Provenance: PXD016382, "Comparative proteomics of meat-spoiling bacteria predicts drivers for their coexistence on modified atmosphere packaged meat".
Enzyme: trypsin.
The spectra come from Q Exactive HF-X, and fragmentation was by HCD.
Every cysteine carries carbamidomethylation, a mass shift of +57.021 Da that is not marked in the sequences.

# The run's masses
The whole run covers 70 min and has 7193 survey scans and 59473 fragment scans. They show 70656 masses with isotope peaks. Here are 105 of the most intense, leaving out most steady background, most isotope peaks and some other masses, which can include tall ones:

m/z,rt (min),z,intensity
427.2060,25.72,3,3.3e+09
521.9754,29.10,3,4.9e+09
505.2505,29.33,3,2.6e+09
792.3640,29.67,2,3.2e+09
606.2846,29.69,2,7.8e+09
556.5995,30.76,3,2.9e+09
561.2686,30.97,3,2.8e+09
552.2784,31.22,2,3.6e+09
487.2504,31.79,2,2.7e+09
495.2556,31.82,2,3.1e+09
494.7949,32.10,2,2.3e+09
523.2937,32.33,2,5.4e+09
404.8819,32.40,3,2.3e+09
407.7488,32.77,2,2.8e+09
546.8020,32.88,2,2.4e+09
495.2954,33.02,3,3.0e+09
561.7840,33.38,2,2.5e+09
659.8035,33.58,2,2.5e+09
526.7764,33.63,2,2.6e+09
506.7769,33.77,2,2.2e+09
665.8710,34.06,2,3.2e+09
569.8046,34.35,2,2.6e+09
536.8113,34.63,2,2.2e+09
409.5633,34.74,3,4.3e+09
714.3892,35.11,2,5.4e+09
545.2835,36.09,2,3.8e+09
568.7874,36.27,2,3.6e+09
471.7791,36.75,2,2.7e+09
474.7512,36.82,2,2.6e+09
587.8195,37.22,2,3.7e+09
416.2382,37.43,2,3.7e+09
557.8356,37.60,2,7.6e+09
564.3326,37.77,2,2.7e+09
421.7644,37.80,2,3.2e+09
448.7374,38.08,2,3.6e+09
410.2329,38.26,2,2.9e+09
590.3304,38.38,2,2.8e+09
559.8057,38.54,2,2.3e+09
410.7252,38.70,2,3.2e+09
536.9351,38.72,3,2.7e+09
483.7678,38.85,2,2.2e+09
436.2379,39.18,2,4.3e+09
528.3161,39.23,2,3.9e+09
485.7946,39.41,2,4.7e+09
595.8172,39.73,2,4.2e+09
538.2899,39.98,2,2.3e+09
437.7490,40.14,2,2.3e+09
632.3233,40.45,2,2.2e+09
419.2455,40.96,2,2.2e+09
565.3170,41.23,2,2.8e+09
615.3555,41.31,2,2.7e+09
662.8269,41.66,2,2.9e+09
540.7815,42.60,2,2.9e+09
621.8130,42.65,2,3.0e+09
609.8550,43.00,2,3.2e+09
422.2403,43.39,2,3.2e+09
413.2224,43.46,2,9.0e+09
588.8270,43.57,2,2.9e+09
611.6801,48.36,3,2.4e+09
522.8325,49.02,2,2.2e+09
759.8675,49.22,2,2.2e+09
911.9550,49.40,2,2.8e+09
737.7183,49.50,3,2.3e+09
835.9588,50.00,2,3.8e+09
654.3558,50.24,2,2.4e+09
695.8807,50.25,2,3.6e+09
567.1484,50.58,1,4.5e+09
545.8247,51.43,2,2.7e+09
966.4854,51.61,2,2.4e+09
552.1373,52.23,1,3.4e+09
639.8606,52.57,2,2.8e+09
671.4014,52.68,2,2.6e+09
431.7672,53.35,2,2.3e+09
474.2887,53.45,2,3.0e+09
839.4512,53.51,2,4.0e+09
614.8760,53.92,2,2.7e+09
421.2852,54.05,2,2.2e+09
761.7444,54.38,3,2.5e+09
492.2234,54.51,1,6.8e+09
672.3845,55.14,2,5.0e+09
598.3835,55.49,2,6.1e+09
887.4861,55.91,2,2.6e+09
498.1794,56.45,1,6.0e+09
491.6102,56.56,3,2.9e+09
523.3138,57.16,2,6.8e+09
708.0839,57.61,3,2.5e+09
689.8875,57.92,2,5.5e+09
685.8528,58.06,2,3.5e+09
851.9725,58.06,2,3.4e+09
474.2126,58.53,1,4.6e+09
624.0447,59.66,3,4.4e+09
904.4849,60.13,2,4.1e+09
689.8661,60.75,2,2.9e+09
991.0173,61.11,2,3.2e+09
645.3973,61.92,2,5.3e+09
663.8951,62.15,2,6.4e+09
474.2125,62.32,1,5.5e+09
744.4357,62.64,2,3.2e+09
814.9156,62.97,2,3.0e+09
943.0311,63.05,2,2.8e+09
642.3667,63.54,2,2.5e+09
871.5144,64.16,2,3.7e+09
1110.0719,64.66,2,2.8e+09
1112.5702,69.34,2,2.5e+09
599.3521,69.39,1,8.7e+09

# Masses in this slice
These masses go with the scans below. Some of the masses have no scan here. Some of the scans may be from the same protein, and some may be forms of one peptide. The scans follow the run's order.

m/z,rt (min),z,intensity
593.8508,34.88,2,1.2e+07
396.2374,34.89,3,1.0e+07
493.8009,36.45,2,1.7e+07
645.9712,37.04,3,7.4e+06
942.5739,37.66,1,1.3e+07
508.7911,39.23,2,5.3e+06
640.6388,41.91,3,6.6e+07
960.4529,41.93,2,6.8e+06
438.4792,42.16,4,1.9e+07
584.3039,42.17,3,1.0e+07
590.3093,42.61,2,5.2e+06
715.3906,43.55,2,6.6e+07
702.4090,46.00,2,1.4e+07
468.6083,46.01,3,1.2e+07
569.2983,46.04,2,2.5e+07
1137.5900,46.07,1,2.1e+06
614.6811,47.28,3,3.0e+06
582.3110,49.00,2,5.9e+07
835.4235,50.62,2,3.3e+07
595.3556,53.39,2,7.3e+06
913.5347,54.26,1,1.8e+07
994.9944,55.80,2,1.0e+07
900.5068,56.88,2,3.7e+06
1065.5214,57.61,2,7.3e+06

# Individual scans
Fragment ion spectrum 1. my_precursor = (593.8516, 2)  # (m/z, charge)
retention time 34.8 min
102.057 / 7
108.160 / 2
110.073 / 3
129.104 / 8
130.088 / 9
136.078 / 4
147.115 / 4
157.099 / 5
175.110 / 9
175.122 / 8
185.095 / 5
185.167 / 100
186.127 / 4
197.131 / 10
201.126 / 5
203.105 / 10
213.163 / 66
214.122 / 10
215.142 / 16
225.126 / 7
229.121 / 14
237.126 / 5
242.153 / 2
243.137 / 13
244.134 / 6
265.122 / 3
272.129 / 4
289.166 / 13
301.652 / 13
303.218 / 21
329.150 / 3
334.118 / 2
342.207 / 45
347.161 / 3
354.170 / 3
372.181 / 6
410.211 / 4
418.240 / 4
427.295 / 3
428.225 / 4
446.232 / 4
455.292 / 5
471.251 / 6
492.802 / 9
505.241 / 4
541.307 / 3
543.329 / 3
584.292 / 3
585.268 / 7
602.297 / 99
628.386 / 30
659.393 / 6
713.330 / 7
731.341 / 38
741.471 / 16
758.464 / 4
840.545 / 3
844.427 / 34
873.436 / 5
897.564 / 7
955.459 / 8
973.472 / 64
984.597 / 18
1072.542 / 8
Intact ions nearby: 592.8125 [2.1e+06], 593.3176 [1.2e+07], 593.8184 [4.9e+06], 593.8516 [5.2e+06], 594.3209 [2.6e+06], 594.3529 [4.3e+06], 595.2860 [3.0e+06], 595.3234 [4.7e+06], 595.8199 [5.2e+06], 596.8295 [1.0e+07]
Assignment: TTSGVLPLDKR
Estimated confidence: 0.99
Protein: 4-diphosphocytidyl-2-C-methyl-D-erythritol kinase (ispE, A0A2R8A3J9)
Assignments:
175.110,a2
175.122,y1
185.095,b2-H2O
203.105,b2
272.129,b3-H2O
303.218,y2
329.150,b4-H2O
347.161,b4
446.232,b5
492.802,y9^2
541.307,b6-H2O
543.329,y10^2
628.386,y5
741.471,y6
840.545,y7
897.564,y8
984.597,y9
Likely interfering peptide: IVEIEPSENR/2 at m/z 593.32, with b2 213.163, y2 289.166, b3 342.207, b4 455.292, y4 505.241, y5 602.297, y6 731.341, y7 844.427, y8 973.472, y9 1072.542

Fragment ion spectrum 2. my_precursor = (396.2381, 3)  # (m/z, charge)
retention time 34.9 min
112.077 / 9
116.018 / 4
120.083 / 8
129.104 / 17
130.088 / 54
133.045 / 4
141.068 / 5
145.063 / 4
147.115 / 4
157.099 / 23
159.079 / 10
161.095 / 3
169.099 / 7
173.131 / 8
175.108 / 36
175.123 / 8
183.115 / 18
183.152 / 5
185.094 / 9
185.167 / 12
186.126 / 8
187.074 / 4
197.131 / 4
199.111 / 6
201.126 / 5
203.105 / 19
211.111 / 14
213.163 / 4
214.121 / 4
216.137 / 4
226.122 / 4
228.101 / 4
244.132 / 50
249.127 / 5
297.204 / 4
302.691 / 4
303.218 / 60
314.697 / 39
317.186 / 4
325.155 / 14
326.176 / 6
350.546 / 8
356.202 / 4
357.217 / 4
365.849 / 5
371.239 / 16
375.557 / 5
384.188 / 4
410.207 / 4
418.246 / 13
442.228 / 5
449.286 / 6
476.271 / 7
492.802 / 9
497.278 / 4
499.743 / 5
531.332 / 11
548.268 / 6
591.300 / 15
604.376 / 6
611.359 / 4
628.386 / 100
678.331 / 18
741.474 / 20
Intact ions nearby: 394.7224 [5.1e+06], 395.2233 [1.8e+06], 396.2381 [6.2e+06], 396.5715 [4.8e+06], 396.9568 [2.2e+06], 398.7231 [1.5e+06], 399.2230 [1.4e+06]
Same neutral mass as scan 1, in a different charge state and at about the same time. Shared peaks include that scan's b2, y1, y2, y5, y6 and y9^2.
Assignment: TTSGVLPLDKR
Estimated confidence: 0.99
Protein: 4-diphosphocytidyl-2-C-methyl-D-erythritol kinase (ispE, A0A2R8A3J9)
Assignments:
129.104,int GV-CO
145.063,int SG
157.099,int GV
175.108,a2
175.123,y1
185.094,b2-H2O
185.167,int VL-CO
203.105,b2
213.163,int VL
216.137,int DK-CO
244.132,int DK
303.218,y2
314.697,y5^2
326.176,int PLD
357.217,int LDK
371.239,y6^2
418.246,y3
449.286,y8^2
492.802,y9^2
531.332,y4
611.359,y5-NH3
628.386,y5
741.474,y6

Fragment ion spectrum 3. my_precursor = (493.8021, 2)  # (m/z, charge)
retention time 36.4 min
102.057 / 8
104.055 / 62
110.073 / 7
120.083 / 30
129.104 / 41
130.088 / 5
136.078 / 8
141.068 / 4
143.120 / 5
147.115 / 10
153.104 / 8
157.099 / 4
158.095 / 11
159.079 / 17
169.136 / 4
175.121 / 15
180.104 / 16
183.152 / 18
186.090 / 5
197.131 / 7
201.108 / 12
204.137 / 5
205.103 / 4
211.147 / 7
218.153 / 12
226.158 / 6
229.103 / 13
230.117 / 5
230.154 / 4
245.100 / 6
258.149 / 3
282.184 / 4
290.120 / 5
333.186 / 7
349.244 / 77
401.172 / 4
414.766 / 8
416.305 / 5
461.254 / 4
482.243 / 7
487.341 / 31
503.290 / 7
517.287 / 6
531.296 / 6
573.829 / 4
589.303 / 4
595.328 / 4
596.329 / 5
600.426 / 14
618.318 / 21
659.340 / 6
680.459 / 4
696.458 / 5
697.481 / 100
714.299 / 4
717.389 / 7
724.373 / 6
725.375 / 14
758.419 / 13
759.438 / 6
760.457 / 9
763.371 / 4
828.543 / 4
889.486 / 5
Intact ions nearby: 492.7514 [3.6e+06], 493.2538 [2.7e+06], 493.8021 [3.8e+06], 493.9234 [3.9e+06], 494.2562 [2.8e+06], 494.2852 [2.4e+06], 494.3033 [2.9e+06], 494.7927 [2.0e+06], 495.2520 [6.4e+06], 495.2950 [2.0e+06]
Assignment: TGMPIALKR
Estimated confidence: 0.99
Protein: 3-deoxy-7-phosphoheptulonate synthase (aroF, A0A2R8A3V3)
Assignments:
104.055,imm M
141.068,b2-H2O
158.095,y1-NH3
159.079,b2
175.121,y1
183.152,int PI-CO
201.108,int MP-CO
211.147,int PI
229.103,int MP
282.184,int PIA
290.120,b3
349.244,y6^2
414.766,y7^2
416.305,y3
487.341,y4
600.426,y5
680.459,y6-NH3
697.481,y6

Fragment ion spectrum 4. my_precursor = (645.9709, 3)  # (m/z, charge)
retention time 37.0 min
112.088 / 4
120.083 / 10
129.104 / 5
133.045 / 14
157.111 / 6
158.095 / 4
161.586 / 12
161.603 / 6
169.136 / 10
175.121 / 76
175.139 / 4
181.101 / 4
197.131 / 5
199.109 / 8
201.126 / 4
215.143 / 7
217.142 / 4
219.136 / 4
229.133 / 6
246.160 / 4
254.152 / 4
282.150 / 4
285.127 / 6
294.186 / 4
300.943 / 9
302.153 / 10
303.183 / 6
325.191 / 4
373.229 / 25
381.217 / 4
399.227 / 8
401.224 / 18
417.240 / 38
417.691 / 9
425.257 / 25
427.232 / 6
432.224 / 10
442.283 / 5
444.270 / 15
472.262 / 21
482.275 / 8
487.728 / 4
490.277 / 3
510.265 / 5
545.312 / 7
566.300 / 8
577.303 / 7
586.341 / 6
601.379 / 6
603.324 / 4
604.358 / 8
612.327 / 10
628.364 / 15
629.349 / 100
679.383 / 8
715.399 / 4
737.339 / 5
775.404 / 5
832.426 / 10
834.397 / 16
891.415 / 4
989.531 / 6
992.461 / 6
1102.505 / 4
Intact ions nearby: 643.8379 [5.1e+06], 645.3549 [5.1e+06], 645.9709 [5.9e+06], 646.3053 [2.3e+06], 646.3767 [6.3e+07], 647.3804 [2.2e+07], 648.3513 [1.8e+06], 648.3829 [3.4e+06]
Assignment: IGDGHFVTM(ox)AGPCSVESR
Estimated confidence: 0.90
Protein: 3-deoxy-7-phosphoheptulonate synthase (aroF, A0A2R8A3V3)
Assignments:
112.088,imm R-NH3
120.083,imm F
133.045,imm C(cam)
157.111,y1-H2O
158.095,y1-NH3
175.121,y1
417.691,y7^2
472.262,y4-H2O
487.728,b9^2
490.277,y4
577.303,y5
737.339,y6
834.397,y7
891.415,y8
1102.505,b11

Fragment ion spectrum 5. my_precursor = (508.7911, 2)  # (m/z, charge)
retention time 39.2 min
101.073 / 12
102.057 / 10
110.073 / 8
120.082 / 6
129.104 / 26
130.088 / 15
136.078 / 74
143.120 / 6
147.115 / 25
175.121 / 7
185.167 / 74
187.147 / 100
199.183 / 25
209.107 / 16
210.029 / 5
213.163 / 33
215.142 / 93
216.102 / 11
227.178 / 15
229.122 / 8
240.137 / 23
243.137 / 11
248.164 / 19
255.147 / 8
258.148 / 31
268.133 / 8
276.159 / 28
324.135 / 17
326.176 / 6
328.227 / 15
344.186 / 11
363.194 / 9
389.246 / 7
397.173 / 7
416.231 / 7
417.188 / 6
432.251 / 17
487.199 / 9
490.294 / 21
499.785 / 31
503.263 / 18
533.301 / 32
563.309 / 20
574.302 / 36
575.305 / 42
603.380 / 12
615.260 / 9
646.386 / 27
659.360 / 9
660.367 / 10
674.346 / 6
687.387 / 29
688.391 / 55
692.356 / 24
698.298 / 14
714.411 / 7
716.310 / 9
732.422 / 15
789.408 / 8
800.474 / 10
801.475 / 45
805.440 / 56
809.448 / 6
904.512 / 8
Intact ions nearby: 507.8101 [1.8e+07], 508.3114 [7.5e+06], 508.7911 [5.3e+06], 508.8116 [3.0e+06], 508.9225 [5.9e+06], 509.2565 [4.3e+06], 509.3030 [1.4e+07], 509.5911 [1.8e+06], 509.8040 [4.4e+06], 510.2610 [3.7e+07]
Assignment: QGVEITIEK
Estimated confidence: 0.99
Protein: 4-diphosphocytidyl-2-C-methyl-D-erythritol kinase (ispE, A0A2R8A3J9)
Assignments:
101.073,a1
102.057,imm E
129.104,y1-H2O
130.088,y1-NH3
147.115,y1
258.148,y2-H2O
268.133,b3-NH3
276.159,y2
389.246,y3
397.173,b4-NH3
490.294,y4
499.785,precursor-H2O^2
603.380,y5
714.411,y6-H2O
732.422,y6
Likely interfering peptide: AHDYQTYLTGVEK/3 at m/z 508.92, with b2 209.107, b3 324.135, y4 432.251, b4 487.199, y5 533.301, b5 615.260, y6 646.386, b6 716.310, y7 809.448

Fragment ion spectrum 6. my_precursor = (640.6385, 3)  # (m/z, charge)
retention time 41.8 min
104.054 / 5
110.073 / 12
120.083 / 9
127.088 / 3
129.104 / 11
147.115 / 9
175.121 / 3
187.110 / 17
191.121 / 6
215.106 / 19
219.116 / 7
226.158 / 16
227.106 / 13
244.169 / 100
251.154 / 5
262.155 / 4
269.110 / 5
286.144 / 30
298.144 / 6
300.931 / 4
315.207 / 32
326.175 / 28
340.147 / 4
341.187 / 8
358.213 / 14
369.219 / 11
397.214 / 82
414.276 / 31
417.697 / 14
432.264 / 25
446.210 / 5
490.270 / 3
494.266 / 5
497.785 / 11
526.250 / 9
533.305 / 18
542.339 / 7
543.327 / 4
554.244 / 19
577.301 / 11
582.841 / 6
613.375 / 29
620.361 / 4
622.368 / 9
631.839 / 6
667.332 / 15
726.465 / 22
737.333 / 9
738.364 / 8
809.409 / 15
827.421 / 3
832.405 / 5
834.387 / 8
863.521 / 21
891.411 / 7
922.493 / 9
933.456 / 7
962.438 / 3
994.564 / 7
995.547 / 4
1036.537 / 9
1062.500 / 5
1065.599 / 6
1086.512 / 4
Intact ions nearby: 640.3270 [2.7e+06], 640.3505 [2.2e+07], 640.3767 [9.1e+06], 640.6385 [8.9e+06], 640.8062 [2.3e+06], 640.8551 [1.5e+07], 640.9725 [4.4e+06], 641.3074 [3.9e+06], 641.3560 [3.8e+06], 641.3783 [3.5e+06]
Against scan 4, this peptide measures about 16.00 Da lighter. Recurring here: that scan's y1, y4, y5, y6, y7, y7^2 and y8. Shifted by that mass: scan 4's b11 to 1086.512.
Assignment: IGDGHFVTMAGPCSVESR
Estimated confidence: 0.99
Protein: 3-deoxy-7-phosphoheptulonate synthase (aroF, A0A2R8A3V3)
Assignments:
104.054,imm M
110.073,imm H
120.083,imm F
175.121,y1
262.155,y2
286.144,b3
417.697,y7^2
446.210,y8^2
490.270,y4
577.301,y5
737.333,y6
809.409,b8-H2O
827.421,b8
834.387,y7
891.411,y8
962.438,y9
1086.512,b11
Likely interfering peptide: DVAMHIAAINPK/2 at m/z 640.35, with y1 147.115, b2 215.106, y2 244.169, y3 358.213, y5 542.339, b5 554.244, y6 613.375, b6 667.332, y7 726.465, y8 863.521, b9 922.493, y9 994.564, b10 1036.537, y10 1065.599

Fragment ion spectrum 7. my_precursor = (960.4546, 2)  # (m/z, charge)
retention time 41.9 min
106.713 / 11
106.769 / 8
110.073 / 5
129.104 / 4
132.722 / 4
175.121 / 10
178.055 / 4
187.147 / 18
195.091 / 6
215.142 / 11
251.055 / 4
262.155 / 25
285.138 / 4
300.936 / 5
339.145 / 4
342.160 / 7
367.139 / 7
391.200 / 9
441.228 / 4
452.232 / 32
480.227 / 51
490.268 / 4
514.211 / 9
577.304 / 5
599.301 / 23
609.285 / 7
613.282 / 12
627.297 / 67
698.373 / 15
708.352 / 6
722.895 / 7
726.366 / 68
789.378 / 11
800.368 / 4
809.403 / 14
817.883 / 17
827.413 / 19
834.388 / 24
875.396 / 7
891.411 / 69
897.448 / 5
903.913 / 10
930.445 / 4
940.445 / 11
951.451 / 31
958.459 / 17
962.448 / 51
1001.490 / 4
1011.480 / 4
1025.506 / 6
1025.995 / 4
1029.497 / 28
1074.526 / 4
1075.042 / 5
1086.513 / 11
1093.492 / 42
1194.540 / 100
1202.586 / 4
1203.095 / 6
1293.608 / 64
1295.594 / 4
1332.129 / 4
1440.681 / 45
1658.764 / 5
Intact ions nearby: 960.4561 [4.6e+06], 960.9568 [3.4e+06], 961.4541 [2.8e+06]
Same neutral mass as scan 6, at another charge and at about the same time. Recurring here: that scan's b11, y1, y2, y4, y5, y7, y8 and y9.
Assignment: IGDGHFVTMAGPCSVESR
Estimated confidence: 0.99
Protein: 3-deoxy-7-phosphoheptulonate synthase (aroF, A0A2R8A3V3)
Assignments:
110.073,imm H
175.121,y1
195.091,int GH
262.155,y2
285.138,int HF
342.160,int GHF
367.139,int GDGH
391.200,y3
441.228,int GHFV
452.232,a5
480.227,b5
490.268,y4
577.304,y5
599.301,a6
609.285,b6-H2O
627.297,b6
698.373,a7
708.352,b7-H2O
726.366,b7
789.378,y14^2
809.403,b8-H2O
817.883,y15^2
827.413,b8
834.388,y7
875.396,y16^2
891.411,y8
903.913,y17^2
940.445,b9-H2O
951.451,precursor-H2O^2
958.459,b9
962.448,y9
1011.480,b10-H2O
1029.497,b10
1086.513,b11
1093.492,y10
1194.540,y11
1293.608,y12
1440.681,y13
1658.764,b16

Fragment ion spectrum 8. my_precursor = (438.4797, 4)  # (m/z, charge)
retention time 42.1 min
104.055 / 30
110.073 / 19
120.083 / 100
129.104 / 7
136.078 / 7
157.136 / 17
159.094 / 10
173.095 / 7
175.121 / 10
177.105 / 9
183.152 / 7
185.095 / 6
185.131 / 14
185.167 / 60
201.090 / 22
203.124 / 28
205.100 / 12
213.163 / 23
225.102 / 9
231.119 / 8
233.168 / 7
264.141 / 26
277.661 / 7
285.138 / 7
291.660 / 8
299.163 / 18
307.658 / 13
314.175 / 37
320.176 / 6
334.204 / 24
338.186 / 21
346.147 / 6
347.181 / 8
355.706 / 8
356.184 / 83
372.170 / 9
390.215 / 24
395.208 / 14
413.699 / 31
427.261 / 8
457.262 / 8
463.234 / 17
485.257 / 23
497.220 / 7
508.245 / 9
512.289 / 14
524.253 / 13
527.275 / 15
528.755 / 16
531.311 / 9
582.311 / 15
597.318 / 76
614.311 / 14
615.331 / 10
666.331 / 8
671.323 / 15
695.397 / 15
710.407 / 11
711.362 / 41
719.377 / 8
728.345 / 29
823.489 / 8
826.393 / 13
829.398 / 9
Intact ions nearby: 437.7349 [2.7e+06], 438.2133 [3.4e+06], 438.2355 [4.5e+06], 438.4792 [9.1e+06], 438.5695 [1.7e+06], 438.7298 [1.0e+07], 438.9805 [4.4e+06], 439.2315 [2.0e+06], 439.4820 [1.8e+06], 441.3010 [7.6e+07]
Assignment: LSHFPIMVDPSHGTGR
Estimated confidence: 0.99
Protein: 3-deoxy-7-phosphoheptulonate synthase (aroF, A0A2R8A3V3)
Assignments:
104.055,imm M
110.073,imm H
120.083,imm F
175.121,y1
185.095,int PS
203.124,int MV-CO
225.102,int SH
231.119,int MV
264.141,y5^2
285.138,int HF
291.660,b5^2
307.658,y6^2
320.176,b3-H2O
338.186,b3
346.147,int MVD
347.181,y7-H2O^2
356.184,y7^2
372.170,int SHF
390.215,y4
413.699,y8^2
457.262,a4
463.234,y9^2
485.257,b4
527.275,y5
528.755,y10^2
582.311,b5
614.311,y6
695.397,b6
711.362,y7
826.393,y8

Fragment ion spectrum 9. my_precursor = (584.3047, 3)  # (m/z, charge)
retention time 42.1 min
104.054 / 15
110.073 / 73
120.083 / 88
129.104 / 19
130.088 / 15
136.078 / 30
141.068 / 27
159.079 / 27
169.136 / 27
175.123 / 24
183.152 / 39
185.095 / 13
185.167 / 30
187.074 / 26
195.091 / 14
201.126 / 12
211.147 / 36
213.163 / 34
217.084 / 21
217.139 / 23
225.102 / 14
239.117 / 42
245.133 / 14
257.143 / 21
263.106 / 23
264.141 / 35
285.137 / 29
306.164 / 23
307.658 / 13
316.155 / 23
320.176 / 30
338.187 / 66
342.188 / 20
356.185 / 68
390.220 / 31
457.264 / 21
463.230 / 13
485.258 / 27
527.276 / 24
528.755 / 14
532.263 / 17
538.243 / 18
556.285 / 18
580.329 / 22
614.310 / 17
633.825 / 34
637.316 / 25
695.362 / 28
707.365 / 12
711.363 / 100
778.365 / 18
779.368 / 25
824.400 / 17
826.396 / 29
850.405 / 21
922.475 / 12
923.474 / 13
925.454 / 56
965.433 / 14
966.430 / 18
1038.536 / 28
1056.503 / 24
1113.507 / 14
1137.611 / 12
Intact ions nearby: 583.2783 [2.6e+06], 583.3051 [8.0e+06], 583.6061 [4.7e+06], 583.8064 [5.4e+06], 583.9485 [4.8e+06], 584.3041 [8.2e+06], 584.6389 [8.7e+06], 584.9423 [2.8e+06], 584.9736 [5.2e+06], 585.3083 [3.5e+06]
The same neutral mass as scan 8, in a different charge state and at about the same time. The peaks in common include that scan's y5^2, y6, y6^2, y7, y7^2, y8, y9^2 and y10^2.
Assignment: LSHFPIMVDPSHGTGR
Estimated confidence: 0.99
Protein: 3-deoxy-7-phosphoheptulonate synthase (aroF, A0A2R8A3V3)
Assignments:
104.054,imm M
110.073,imm H
120.083,imm F
141.068,int GT-H2O
159.079,int GT
175.123,y1
183.152,int PI-CO
185.095,int PS
195.091,int HG
201.126,b2
211.147,int PI
225.102,int SH
245.133,int FP
257.143,int HF-CO
264.141,y5^2
285.137,int HF
307.658,y6^2
320.176,b3-H2O
338.187,b3
342.188,int PIM
356.185,y7^2
457.264,a4
463.230,y9^2
485.258,b4
527.276,y5
528.755,y10^2
556.285,int PIMVD
614.310,y6
633.825,y12^2
707.365,y13^2
711.363,y7
826.396,y8
925.454,y9
1056.503,y10

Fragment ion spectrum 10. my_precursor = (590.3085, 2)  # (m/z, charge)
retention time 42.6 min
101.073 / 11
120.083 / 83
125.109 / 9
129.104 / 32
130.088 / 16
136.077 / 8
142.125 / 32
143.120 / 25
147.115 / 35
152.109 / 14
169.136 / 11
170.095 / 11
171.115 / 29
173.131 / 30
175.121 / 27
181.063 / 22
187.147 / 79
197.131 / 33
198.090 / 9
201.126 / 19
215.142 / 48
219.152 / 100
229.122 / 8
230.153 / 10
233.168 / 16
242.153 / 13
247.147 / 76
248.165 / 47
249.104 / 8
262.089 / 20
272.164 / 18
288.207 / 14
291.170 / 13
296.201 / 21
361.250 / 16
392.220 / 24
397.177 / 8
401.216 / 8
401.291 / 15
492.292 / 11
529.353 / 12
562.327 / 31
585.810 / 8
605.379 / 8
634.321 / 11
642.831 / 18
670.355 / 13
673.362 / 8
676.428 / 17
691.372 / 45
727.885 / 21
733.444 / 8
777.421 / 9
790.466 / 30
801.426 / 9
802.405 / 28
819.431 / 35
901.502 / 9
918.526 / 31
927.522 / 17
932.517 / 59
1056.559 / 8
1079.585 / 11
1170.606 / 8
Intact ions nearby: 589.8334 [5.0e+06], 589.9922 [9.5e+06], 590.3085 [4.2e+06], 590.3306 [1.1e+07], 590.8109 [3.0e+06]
Assignment: NM(ox)QNFQLLR
Estimated confidence: 0.99
Protein: 3-deoxy-7-phosphoheptulonate synthase (aroF, A0A2R8A3V3)
Assignments:
101.073,imm Q
120.083,imm F
175.121,y1
198.090,b2-CH4SO
262.089,b2
288.207,y2
401.291,y3
529.353,y4
676.428,y5
790.466,y6
901.502,y7-NH3
918.526,y7
Likely interfering peptide: VFLQEGLTGSK/2 at m/z 589.83, with y1 147.115, b2 247.147, y3 291.170, y4 392.220, y6 562.327, y7 691.372, y8 819.431, y9 932.517, y10 1079.585

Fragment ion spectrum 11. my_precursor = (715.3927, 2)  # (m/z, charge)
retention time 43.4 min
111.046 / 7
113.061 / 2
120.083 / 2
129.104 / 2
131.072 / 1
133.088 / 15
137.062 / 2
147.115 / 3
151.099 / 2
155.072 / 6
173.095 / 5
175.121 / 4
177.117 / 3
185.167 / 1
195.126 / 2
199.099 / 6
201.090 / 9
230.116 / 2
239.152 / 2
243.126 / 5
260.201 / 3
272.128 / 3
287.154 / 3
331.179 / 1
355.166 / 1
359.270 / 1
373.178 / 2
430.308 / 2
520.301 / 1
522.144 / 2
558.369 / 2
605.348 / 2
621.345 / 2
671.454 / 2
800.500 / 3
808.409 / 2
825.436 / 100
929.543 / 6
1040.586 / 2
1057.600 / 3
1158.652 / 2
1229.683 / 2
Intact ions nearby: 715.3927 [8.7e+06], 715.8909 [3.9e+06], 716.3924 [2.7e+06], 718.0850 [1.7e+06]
Assignment: AEATQEEIQAVIK
Estimated confidence: 0.99
Protein: 3-deoxy-7-phosphoheptulonate synthase (aroF, A0A2R8A3V3)
Assignments:
129.104,y1-H2O
147.115,y1
173.095,a2
201.090,b2
260.201,y2
272.128,b3
355.166,b4-H2O
359.270,y3
373.178,b4
430.308,y4
520.301,y9-H2O^2
558.369,y5
671.454,y6
800.500,y7
929.543,y8
1040.586,y9-NH3
1057.600,y9
1158.652,y10
1229.683,y11

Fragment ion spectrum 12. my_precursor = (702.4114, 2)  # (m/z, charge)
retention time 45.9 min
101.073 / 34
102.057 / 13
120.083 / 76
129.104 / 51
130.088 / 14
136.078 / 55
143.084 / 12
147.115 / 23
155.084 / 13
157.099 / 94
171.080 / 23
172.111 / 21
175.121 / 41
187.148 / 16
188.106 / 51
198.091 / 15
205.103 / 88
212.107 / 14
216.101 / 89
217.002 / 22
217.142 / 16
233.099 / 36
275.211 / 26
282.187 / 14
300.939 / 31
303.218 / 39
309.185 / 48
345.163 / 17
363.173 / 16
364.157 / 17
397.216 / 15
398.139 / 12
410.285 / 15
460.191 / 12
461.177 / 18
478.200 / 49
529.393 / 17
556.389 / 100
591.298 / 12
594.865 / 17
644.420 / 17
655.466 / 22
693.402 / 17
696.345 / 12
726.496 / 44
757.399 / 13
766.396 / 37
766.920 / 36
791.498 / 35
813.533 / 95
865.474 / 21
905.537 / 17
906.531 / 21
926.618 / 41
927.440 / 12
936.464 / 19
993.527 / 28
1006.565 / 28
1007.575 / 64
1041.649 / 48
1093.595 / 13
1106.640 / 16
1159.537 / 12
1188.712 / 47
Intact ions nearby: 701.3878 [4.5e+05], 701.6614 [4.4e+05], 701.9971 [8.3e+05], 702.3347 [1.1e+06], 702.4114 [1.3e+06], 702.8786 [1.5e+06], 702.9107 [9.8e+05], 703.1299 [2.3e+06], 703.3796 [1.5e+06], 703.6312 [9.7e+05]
Assignment: NTFDLSAVPAIKK
Estimated confidence: 0.99
Protein: 3-deoxy-7-phosphoheptulonate synthase (aroF, A0A2R8A3V3)
Assignments:
120.083,imm F
129.104,y1-H2O
130.088,y1-NH3
147.115,y1
188.106,a2
198.091,b2-H2O
216.101,b2
275.211,y2
282.187,int PAI
345.163,b3-H2O
363.173,b3
364.157,int TFD
410.285,int PAIK
460.191,b4-H2O
461.177,b4-NH3
478.200,b4
556.389,y5
594.865,y11^2
655.466,y6
693.402,precursor-H2O^2
726.496,y7
813.533,y8
926.618,y9
1041.649,y10
1188.712,y11

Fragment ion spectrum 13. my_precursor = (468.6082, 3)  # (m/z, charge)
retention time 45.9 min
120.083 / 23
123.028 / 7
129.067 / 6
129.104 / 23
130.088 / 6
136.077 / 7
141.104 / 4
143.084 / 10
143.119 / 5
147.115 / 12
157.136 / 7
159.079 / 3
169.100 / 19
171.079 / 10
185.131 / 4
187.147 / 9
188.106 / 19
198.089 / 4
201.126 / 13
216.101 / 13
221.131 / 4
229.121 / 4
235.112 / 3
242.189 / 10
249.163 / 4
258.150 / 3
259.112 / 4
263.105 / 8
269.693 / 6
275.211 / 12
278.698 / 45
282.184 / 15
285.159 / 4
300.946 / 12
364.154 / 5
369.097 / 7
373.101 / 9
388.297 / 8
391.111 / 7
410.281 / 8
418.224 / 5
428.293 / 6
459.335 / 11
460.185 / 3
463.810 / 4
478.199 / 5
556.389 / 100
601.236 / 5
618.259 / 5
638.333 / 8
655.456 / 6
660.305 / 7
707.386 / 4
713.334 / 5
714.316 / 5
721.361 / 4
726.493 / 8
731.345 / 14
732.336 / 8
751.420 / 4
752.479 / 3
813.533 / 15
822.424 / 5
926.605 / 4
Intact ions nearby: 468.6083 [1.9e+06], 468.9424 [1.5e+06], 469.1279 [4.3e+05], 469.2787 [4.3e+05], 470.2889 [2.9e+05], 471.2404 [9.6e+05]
Same neutral mass as scan 12, in a different charge state and at about the same time. Recurring here: scan 12's b4, y1, y2, y5, y6, y7, y8 and y9.
Assignment: NTFDLSAVPAIKK
Estimated confidence: 0.99
Protein: 3-deoxy-7-phosphoheptulonate synthase (aroF, A0A2R8A3V3)
Assignments:
120.083,imm F
129.104,y1-H2O
130.088,y1-NH3
141.104,int PA-CO
147.115,y1
157.136,int AI-CO
159.079,int SA
169.100,int PA
185.131,int AI
188.106,a2
198.089,b2-H2O
201.126,int LS
216.101,b2
229.121,int DL
235.112,int FD-CO
242.189,int IK
258.150,int SAV
263.105,int FD
275.211,y2
278.698,y5^2
282.184,int PAI
364.154,int TFD
388.297,y3
410.281,int PAIK
459.335,y4
460.185,b4-H2O
463.810,y9^2
478.199,b4
556.389,y5
655.456,y6
660.305,b6-H2O
726.493,y7
731.345,b7-H2O
732.336,b7-NH3
813.533,y8
926.605,y9

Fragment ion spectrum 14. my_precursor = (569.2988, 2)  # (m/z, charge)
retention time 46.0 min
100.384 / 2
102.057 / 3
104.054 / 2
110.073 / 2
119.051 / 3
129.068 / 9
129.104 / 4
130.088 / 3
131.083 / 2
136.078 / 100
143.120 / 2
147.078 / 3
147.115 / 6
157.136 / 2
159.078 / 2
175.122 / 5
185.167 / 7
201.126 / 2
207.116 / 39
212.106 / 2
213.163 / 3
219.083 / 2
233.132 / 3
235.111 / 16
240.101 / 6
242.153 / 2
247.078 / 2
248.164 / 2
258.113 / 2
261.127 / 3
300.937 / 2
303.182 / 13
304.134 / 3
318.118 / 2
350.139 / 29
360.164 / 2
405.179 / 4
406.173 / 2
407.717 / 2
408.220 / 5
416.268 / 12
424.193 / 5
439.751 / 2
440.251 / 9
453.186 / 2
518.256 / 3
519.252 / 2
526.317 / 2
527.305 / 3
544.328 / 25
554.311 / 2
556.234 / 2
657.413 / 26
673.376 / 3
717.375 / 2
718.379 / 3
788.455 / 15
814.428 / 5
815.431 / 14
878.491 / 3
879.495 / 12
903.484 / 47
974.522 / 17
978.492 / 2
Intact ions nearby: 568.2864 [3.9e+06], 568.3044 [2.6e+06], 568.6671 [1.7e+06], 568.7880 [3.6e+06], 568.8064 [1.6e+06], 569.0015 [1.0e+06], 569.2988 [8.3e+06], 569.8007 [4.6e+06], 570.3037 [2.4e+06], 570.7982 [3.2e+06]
Assignment: YADMLQIGAR
Estimated confidence: 0.99
Protein: 3-deoxy-7-phosphoheptulonate synthase (aroF, A0A2R8A3V3)
Assignments:
104.054,imm M
129.068,int GA
136.078,imm Y
175.122,y1
207.116,a2
219.083,int DM-CO
235.111,b2
242.153,int LQ
247.078,int DM
303.182,y3
318.118,int ADM
350.139,b3
360.164,int DML
416.268,y4
527.305,y5-NH3
544.328,y5
657.413,y6
788.455,y7
903.484,y8
974.522,y9

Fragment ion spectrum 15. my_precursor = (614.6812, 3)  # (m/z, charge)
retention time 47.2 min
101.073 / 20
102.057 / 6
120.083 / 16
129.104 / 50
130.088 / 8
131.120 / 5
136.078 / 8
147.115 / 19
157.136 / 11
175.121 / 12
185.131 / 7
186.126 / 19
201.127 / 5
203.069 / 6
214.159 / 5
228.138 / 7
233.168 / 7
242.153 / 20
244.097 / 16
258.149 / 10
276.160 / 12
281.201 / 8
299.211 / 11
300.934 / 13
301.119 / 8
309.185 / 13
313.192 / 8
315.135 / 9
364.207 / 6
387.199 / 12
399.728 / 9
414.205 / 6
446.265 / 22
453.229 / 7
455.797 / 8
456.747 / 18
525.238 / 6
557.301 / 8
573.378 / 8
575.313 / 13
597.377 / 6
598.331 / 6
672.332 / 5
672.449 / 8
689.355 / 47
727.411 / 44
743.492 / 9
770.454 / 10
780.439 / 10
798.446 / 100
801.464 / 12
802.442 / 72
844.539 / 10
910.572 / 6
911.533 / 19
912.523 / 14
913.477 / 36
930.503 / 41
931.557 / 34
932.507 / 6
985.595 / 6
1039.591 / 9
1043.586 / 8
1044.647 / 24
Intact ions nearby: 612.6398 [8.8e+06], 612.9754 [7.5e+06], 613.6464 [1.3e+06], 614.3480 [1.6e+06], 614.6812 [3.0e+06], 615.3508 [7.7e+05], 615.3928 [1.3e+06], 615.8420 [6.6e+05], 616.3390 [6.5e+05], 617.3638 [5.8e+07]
Assignment: KVEEAGLAIQLNEGLEK via the M+1 peak
Estimated confidence: 0.99
Protein: 3-deoxy-7-phosphoheptulonate synthase (aroF, A0A2R8A3V3)
Assignments:
101.073,imm Q
102.057,imm E
129.104,y1-H2O
130.088,y1-NH3
147.115,y1
157.136,int LA-CO
185.131,int LA
214.159,int IQ-CO
228.138,int LN
242.153,int IQ
244.097,int NE
258.149,y2-H2O
276.160,y2
301.119,int NEG
313.192,int AIQ
364.207,b7^2
399.728,b8^2
414.205,int LNEG
446.265,y4
456.747,y8-H2O^2
557.301,b5
575.313,y5
672.332,y6-NH3
689.355,y6
727.411,b7
770.454,a8
780.439,b8-H2O
798.446,b8
802.442,y7
911.533,b9
913.477,y8-NH3
930.503,y8
1039.591,b10
1043.586,y9

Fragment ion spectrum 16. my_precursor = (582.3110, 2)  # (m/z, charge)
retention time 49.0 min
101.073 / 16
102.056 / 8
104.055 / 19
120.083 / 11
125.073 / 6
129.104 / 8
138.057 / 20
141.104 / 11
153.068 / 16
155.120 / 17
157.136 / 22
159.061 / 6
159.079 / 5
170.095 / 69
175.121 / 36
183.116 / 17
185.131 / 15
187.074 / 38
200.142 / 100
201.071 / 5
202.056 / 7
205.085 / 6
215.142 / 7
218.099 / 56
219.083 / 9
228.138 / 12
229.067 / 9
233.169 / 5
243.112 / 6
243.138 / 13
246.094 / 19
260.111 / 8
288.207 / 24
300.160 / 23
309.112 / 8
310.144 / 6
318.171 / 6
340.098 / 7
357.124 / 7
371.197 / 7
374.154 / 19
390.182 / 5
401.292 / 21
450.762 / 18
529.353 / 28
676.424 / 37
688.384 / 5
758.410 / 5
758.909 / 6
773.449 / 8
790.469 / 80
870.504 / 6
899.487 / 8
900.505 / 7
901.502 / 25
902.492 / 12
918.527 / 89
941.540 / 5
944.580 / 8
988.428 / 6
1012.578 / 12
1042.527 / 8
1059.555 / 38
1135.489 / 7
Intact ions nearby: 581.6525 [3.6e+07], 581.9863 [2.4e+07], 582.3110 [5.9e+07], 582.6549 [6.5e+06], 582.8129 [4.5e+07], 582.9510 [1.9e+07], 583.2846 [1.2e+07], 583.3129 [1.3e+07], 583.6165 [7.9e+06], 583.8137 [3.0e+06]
Compared with scan 10, this peptide measures about 15.99 Da lighter. Shared peaks include that scan's y1, y2, y3, y4, y5, y6 and y7. Shifted by that mass: that scan's b2 to 246.094.
Assignment: NMQNFQLLR
Estimated confidence: 0.99
Protein: 3-deoxy-7-phosphoheptulonate synthase (aroF, A0A2R8A3V3)
Assignments:
101.073,imm Q
104.055,imm M
120.083,imm F
175.121,y1
218.099,a2
229.067,b2-NH3
243.112,int QN
246.094,b2
260.111,int MQ
288.207,y2
357.124,b3-NH3
374.154,b3
390.182,int QNF
401.292,y3
529.353,y4
676.424,y5
790.469,y6
901.502,y7-NH3
918.527,y7

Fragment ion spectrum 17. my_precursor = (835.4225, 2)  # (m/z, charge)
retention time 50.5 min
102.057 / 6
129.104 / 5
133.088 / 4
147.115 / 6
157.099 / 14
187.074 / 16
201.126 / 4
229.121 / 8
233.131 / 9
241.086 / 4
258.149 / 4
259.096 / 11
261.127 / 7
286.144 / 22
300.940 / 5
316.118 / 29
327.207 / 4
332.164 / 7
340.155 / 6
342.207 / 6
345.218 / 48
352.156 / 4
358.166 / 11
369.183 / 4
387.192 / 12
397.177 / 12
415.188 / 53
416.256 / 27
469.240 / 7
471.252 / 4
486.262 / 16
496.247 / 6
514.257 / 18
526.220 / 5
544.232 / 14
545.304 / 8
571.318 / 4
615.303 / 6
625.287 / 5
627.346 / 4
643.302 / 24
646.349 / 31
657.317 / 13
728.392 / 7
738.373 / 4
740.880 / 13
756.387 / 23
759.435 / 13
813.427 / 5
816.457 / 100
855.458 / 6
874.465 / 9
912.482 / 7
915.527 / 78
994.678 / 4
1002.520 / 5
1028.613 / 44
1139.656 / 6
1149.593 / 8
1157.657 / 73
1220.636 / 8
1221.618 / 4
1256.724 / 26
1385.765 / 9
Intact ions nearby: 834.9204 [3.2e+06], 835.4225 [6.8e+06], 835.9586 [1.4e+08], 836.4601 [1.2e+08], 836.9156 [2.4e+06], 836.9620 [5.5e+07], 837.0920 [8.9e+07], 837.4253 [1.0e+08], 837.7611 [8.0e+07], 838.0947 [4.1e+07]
Assignment: TSPYAFQGLEEEGLK via the M+1 peak
Estimated confidence: 0.85
Also possible: other, probability 0.15
Protein: 3-deoxy-7-phosphoheptulonate synthase (aroF, A0A2R8A3V3)
Assignments:
102.057,imm E
129.104,y1-H2O
147.115,y1
258.149,a3
286.144,b3
740.880,y13^2
874.465,y8
1002.520,y9
1149.593,y10
1220.636,y11

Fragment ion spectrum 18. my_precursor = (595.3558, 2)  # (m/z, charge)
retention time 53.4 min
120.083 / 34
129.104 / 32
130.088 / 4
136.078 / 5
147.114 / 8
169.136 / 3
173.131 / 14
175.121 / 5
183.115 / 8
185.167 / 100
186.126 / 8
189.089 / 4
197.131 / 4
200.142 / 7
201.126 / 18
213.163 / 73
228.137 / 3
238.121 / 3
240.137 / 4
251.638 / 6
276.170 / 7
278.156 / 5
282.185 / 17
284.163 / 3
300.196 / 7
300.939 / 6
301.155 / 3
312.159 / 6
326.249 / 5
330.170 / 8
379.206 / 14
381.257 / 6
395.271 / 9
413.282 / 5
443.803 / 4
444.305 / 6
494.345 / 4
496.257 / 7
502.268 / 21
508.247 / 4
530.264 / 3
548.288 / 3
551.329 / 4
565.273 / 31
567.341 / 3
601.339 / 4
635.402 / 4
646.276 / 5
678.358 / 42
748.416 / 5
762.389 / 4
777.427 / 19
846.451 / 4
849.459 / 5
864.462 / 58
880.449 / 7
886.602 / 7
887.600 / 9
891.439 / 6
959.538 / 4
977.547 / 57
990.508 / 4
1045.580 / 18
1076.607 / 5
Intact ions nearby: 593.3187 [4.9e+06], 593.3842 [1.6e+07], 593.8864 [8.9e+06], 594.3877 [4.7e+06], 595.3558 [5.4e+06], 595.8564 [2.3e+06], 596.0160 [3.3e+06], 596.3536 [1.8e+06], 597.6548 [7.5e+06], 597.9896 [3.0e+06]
Assignment: LVISVIGETMK
Estimated confidence: 0.99
Protein: 3-deoxy-7-phosphoheptulonate synthase (aroF, A0A2R8A3V3)
Assignments:
129.104,y1-H2O
130.088,y1-NH3
147.114,y1
173.131,int IS-CO
183.115,int IS-H2O
185.167,a2
201.126,int IS
213.163,b2
278.156,y2
282.185,int VIS-H2O
300.196,int VIS
326.249,b3
379.206,y3
395.271,b4-H2O
413.282,b4
494.345,b5-H2O
508.247,y4
565.273,y5
678.358,y6
777.427,y7
846.451,y8-H2O
864.462,y8
959.538,y9-H2O
977.547,y9
1076.607,y10

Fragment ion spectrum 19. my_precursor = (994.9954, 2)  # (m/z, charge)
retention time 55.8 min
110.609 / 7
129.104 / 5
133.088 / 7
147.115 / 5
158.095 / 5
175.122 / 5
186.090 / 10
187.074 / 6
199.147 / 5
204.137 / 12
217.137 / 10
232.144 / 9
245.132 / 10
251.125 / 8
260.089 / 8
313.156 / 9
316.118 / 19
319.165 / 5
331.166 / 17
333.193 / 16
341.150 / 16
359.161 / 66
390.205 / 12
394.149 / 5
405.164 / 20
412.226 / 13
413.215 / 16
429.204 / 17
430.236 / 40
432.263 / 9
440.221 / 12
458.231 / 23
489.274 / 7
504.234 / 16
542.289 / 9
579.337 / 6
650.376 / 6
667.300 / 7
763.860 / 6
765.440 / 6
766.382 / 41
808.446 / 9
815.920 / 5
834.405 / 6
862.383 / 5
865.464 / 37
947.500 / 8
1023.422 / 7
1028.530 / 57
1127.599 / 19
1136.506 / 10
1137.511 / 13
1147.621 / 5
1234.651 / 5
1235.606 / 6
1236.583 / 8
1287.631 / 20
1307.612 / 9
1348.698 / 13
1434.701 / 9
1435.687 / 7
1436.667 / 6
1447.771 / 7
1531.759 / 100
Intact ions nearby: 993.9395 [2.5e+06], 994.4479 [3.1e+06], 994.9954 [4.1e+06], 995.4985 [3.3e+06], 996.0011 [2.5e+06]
Assignment: VGSDVPFCVYGGTAFVTGR
Estimated confidence: 0.99
Protein: 4-diphosphocytidyl-2-C-methyl-D-erythritol kinase (ispE, A0A2R8A3J9)
Assignments:
129.104,a2
158.095,y1-NH3
175.122,y1
217.137,int PF-CO
232.144,y2
245.132,int PF
331.166,a4
333.193,y3
341.150,b4-H2O
359.161,b4
405.164,int PFC
430.236,a5
432.263,y4
440.221,b5-H2O
458.231,b5
504.234,int VPFC
579.337,y5
650.376,y6
667.300,int PFCVY
766.382,y14^2
808.446,y8
815.920,y15^2
862.383,b8
865.464,y9
1028.530,y10
1127.599,y11
1287.631,y12
1434.701,y13
1531.759,y14

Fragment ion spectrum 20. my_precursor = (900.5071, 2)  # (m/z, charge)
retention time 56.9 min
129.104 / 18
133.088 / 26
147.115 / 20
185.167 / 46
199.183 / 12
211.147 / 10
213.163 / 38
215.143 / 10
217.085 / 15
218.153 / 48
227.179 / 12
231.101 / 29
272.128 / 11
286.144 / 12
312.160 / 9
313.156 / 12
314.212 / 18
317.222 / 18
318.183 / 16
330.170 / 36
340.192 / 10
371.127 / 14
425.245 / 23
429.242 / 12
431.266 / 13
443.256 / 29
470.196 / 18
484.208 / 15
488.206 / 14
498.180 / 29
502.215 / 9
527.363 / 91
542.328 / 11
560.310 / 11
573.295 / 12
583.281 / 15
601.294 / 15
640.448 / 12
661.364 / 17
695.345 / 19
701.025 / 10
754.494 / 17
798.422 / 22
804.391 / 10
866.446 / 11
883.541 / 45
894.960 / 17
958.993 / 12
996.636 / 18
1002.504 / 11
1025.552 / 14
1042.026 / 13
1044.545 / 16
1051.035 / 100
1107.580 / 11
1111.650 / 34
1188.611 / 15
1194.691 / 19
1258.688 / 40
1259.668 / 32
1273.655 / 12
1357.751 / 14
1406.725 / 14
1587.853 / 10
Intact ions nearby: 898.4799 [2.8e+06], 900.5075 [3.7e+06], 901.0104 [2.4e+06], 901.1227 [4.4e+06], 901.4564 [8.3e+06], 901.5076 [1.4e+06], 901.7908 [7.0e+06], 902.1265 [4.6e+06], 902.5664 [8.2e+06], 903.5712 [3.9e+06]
Assignment: VITEVM(ox)DIENLPLVAK
Estimated confidence: 0.99
Protein: 3-deoxy-7-phosphoheptulonate synthase (aroF, A0A2R8A3V3)
Assignments:
129.104,y1-H2O
147.115,y1
185.167,a2
211.147,int LP
213.163,b2
215.143,int IT
218.153,y2
231.101,int TE
312.160,int TEV-H2O
314.212,b3
317.222,y3
330.170,int TEV
425.245,b4-H2O
443.256,b4
527.363,y5
542.328,b5
640.448,y6
754.494,y7
804.391,b7
883.541,y8
1111.650,y10
1194.691,y11-CH4SO
1258.688,y11
1273.655,b11
1357.751,y12
1587.853,y14
Likely interfering peptide: GDVSELPSGAGPLDFAYNIHTEIGNK/3 at m/z 901.12, with b3 272.128, y3 318.183, y4 431.266, b5 488.206, y5 560.310, b6 601.294, y6 661.364, y7 798.422, y9 1025.552, y10 1188.611, y12 1406.725

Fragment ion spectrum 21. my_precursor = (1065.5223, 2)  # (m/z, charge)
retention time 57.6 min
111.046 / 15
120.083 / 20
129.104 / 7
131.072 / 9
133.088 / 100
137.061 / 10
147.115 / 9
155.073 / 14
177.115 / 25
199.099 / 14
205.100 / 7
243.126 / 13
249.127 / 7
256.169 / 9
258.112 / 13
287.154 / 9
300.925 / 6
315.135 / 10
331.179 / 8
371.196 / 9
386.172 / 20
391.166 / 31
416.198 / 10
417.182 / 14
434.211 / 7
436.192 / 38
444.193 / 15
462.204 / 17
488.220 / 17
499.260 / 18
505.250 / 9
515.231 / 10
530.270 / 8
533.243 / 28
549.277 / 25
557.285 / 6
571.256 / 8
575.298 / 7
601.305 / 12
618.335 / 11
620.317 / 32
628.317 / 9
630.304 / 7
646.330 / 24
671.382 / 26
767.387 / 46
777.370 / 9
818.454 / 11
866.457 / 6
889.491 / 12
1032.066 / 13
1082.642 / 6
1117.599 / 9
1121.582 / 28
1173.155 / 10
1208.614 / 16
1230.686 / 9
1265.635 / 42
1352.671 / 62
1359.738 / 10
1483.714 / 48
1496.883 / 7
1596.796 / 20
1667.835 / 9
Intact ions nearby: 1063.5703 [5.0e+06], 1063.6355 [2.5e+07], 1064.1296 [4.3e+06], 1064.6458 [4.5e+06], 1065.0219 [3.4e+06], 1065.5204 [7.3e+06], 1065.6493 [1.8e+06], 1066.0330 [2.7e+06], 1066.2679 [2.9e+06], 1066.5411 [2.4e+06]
Assignment: FGADAALMSGSGPTVFALCEK via the M+1 peak
Estimated confidence: 0.99
Protein: 4-diphosphocytidyl-2-C-methyl-D-erythritol kinase (ispE, A0A2R8A3J9)
Assignments:
120.083,imm F
129.104,y1-H2O
147.115,y1
205.100,b2
256.169,int AAL
258.112,int ADA
315.135,int GADA
371.196,int DAAL
391.166,b4
434.211,a5
436.192,y3
444.193,b5-H2O
462.204,b5
505.250,a6
515.231,b6-H2O
533.243,b6
549.277,y4
618.335,a7
620.317,y5
628.317,b7-H2O
646.330,b7
767.387,y6
777.370,b8
866.457,y7
1121.582,y10
1208.614,y11
1265.635,y12
1352.671,y13
1483.714,y14
1596.796,y15
1667.835,y16

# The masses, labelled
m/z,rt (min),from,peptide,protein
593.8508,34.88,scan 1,TTSGVLPLDKR,ispE
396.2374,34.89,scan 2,TTSGVLPLDKR,ispE
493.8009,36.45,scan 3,TGMPIALKR,aroF
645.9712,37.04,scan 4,IGDGHFVTM(ox)AGPCSVESR,aroF
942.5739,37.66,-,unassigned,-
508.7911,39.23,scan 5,QGVEITIEK,ispE
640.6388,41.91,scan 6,IGDGHFVTMAGPCSVESR,aroF
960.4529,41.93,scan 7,IGDGHFVTMAGPCSVESR,aroF
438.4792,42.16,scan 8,LSHFPIMVDPSHGTGR,aroF
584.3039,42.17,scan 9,LSHFPIMVDPSHGTGR,aroF
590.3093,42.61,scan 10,NM(ox)QNFQLLR,aroF
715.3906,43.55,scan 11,AEATQEEIQAVIK,aroF
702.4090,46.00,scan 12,NTFDLSAVPAIKK,aroF
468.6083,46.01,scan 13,NTFDLSAVPAIKK,aroF
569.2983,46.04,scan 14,YADMLQIGAR,aroF
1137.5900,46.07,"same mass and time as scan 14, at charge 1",YADMLQIGAR,aroF
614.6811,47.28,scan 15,KVEEAGLAIQLNEGLEK via the M+1 peak,aroF
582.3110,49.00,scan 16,NMQNFQLLR,aroF
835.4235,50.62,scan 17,TSPYAFQGLEEEGLK via the M+1 peak,aroF
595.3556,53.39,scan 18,LVISVIGETMK,aroF
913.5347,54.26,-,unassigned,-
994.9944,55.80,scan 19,VGSDVPFCVYGGTAFVTGR,ispE
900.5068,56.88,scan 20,VITEVM(ox)DIENLPLVAK,aroF
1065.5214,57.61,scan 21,FGADAALMSGSGPTVFALCEK via the M+1 peak,ispE

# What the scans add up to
- Scans 1, 2, 5, 19 and 21: 4 peptides of 4-diphosphocytidyl-2-C-methyl-D-erythritol kinase (ispE, A0A2R8A3J9). These scans cover residues 55-65, 83-91, 133-151 and 238-258 of its 283 residues.
- Scans 3, 4, 6, 7, 8, 9, 10, 11, 12, 13, 14, 15, 16, 17, 18 and 20: 11 peptides of 3-deoxy-7-phosphoheptulonate synthase (aroF, A0A2R8A3V3). These scans cover residues 7-47, 90-107, 134-148, 161-195, 200-208 and 248-276 of its 338 residues.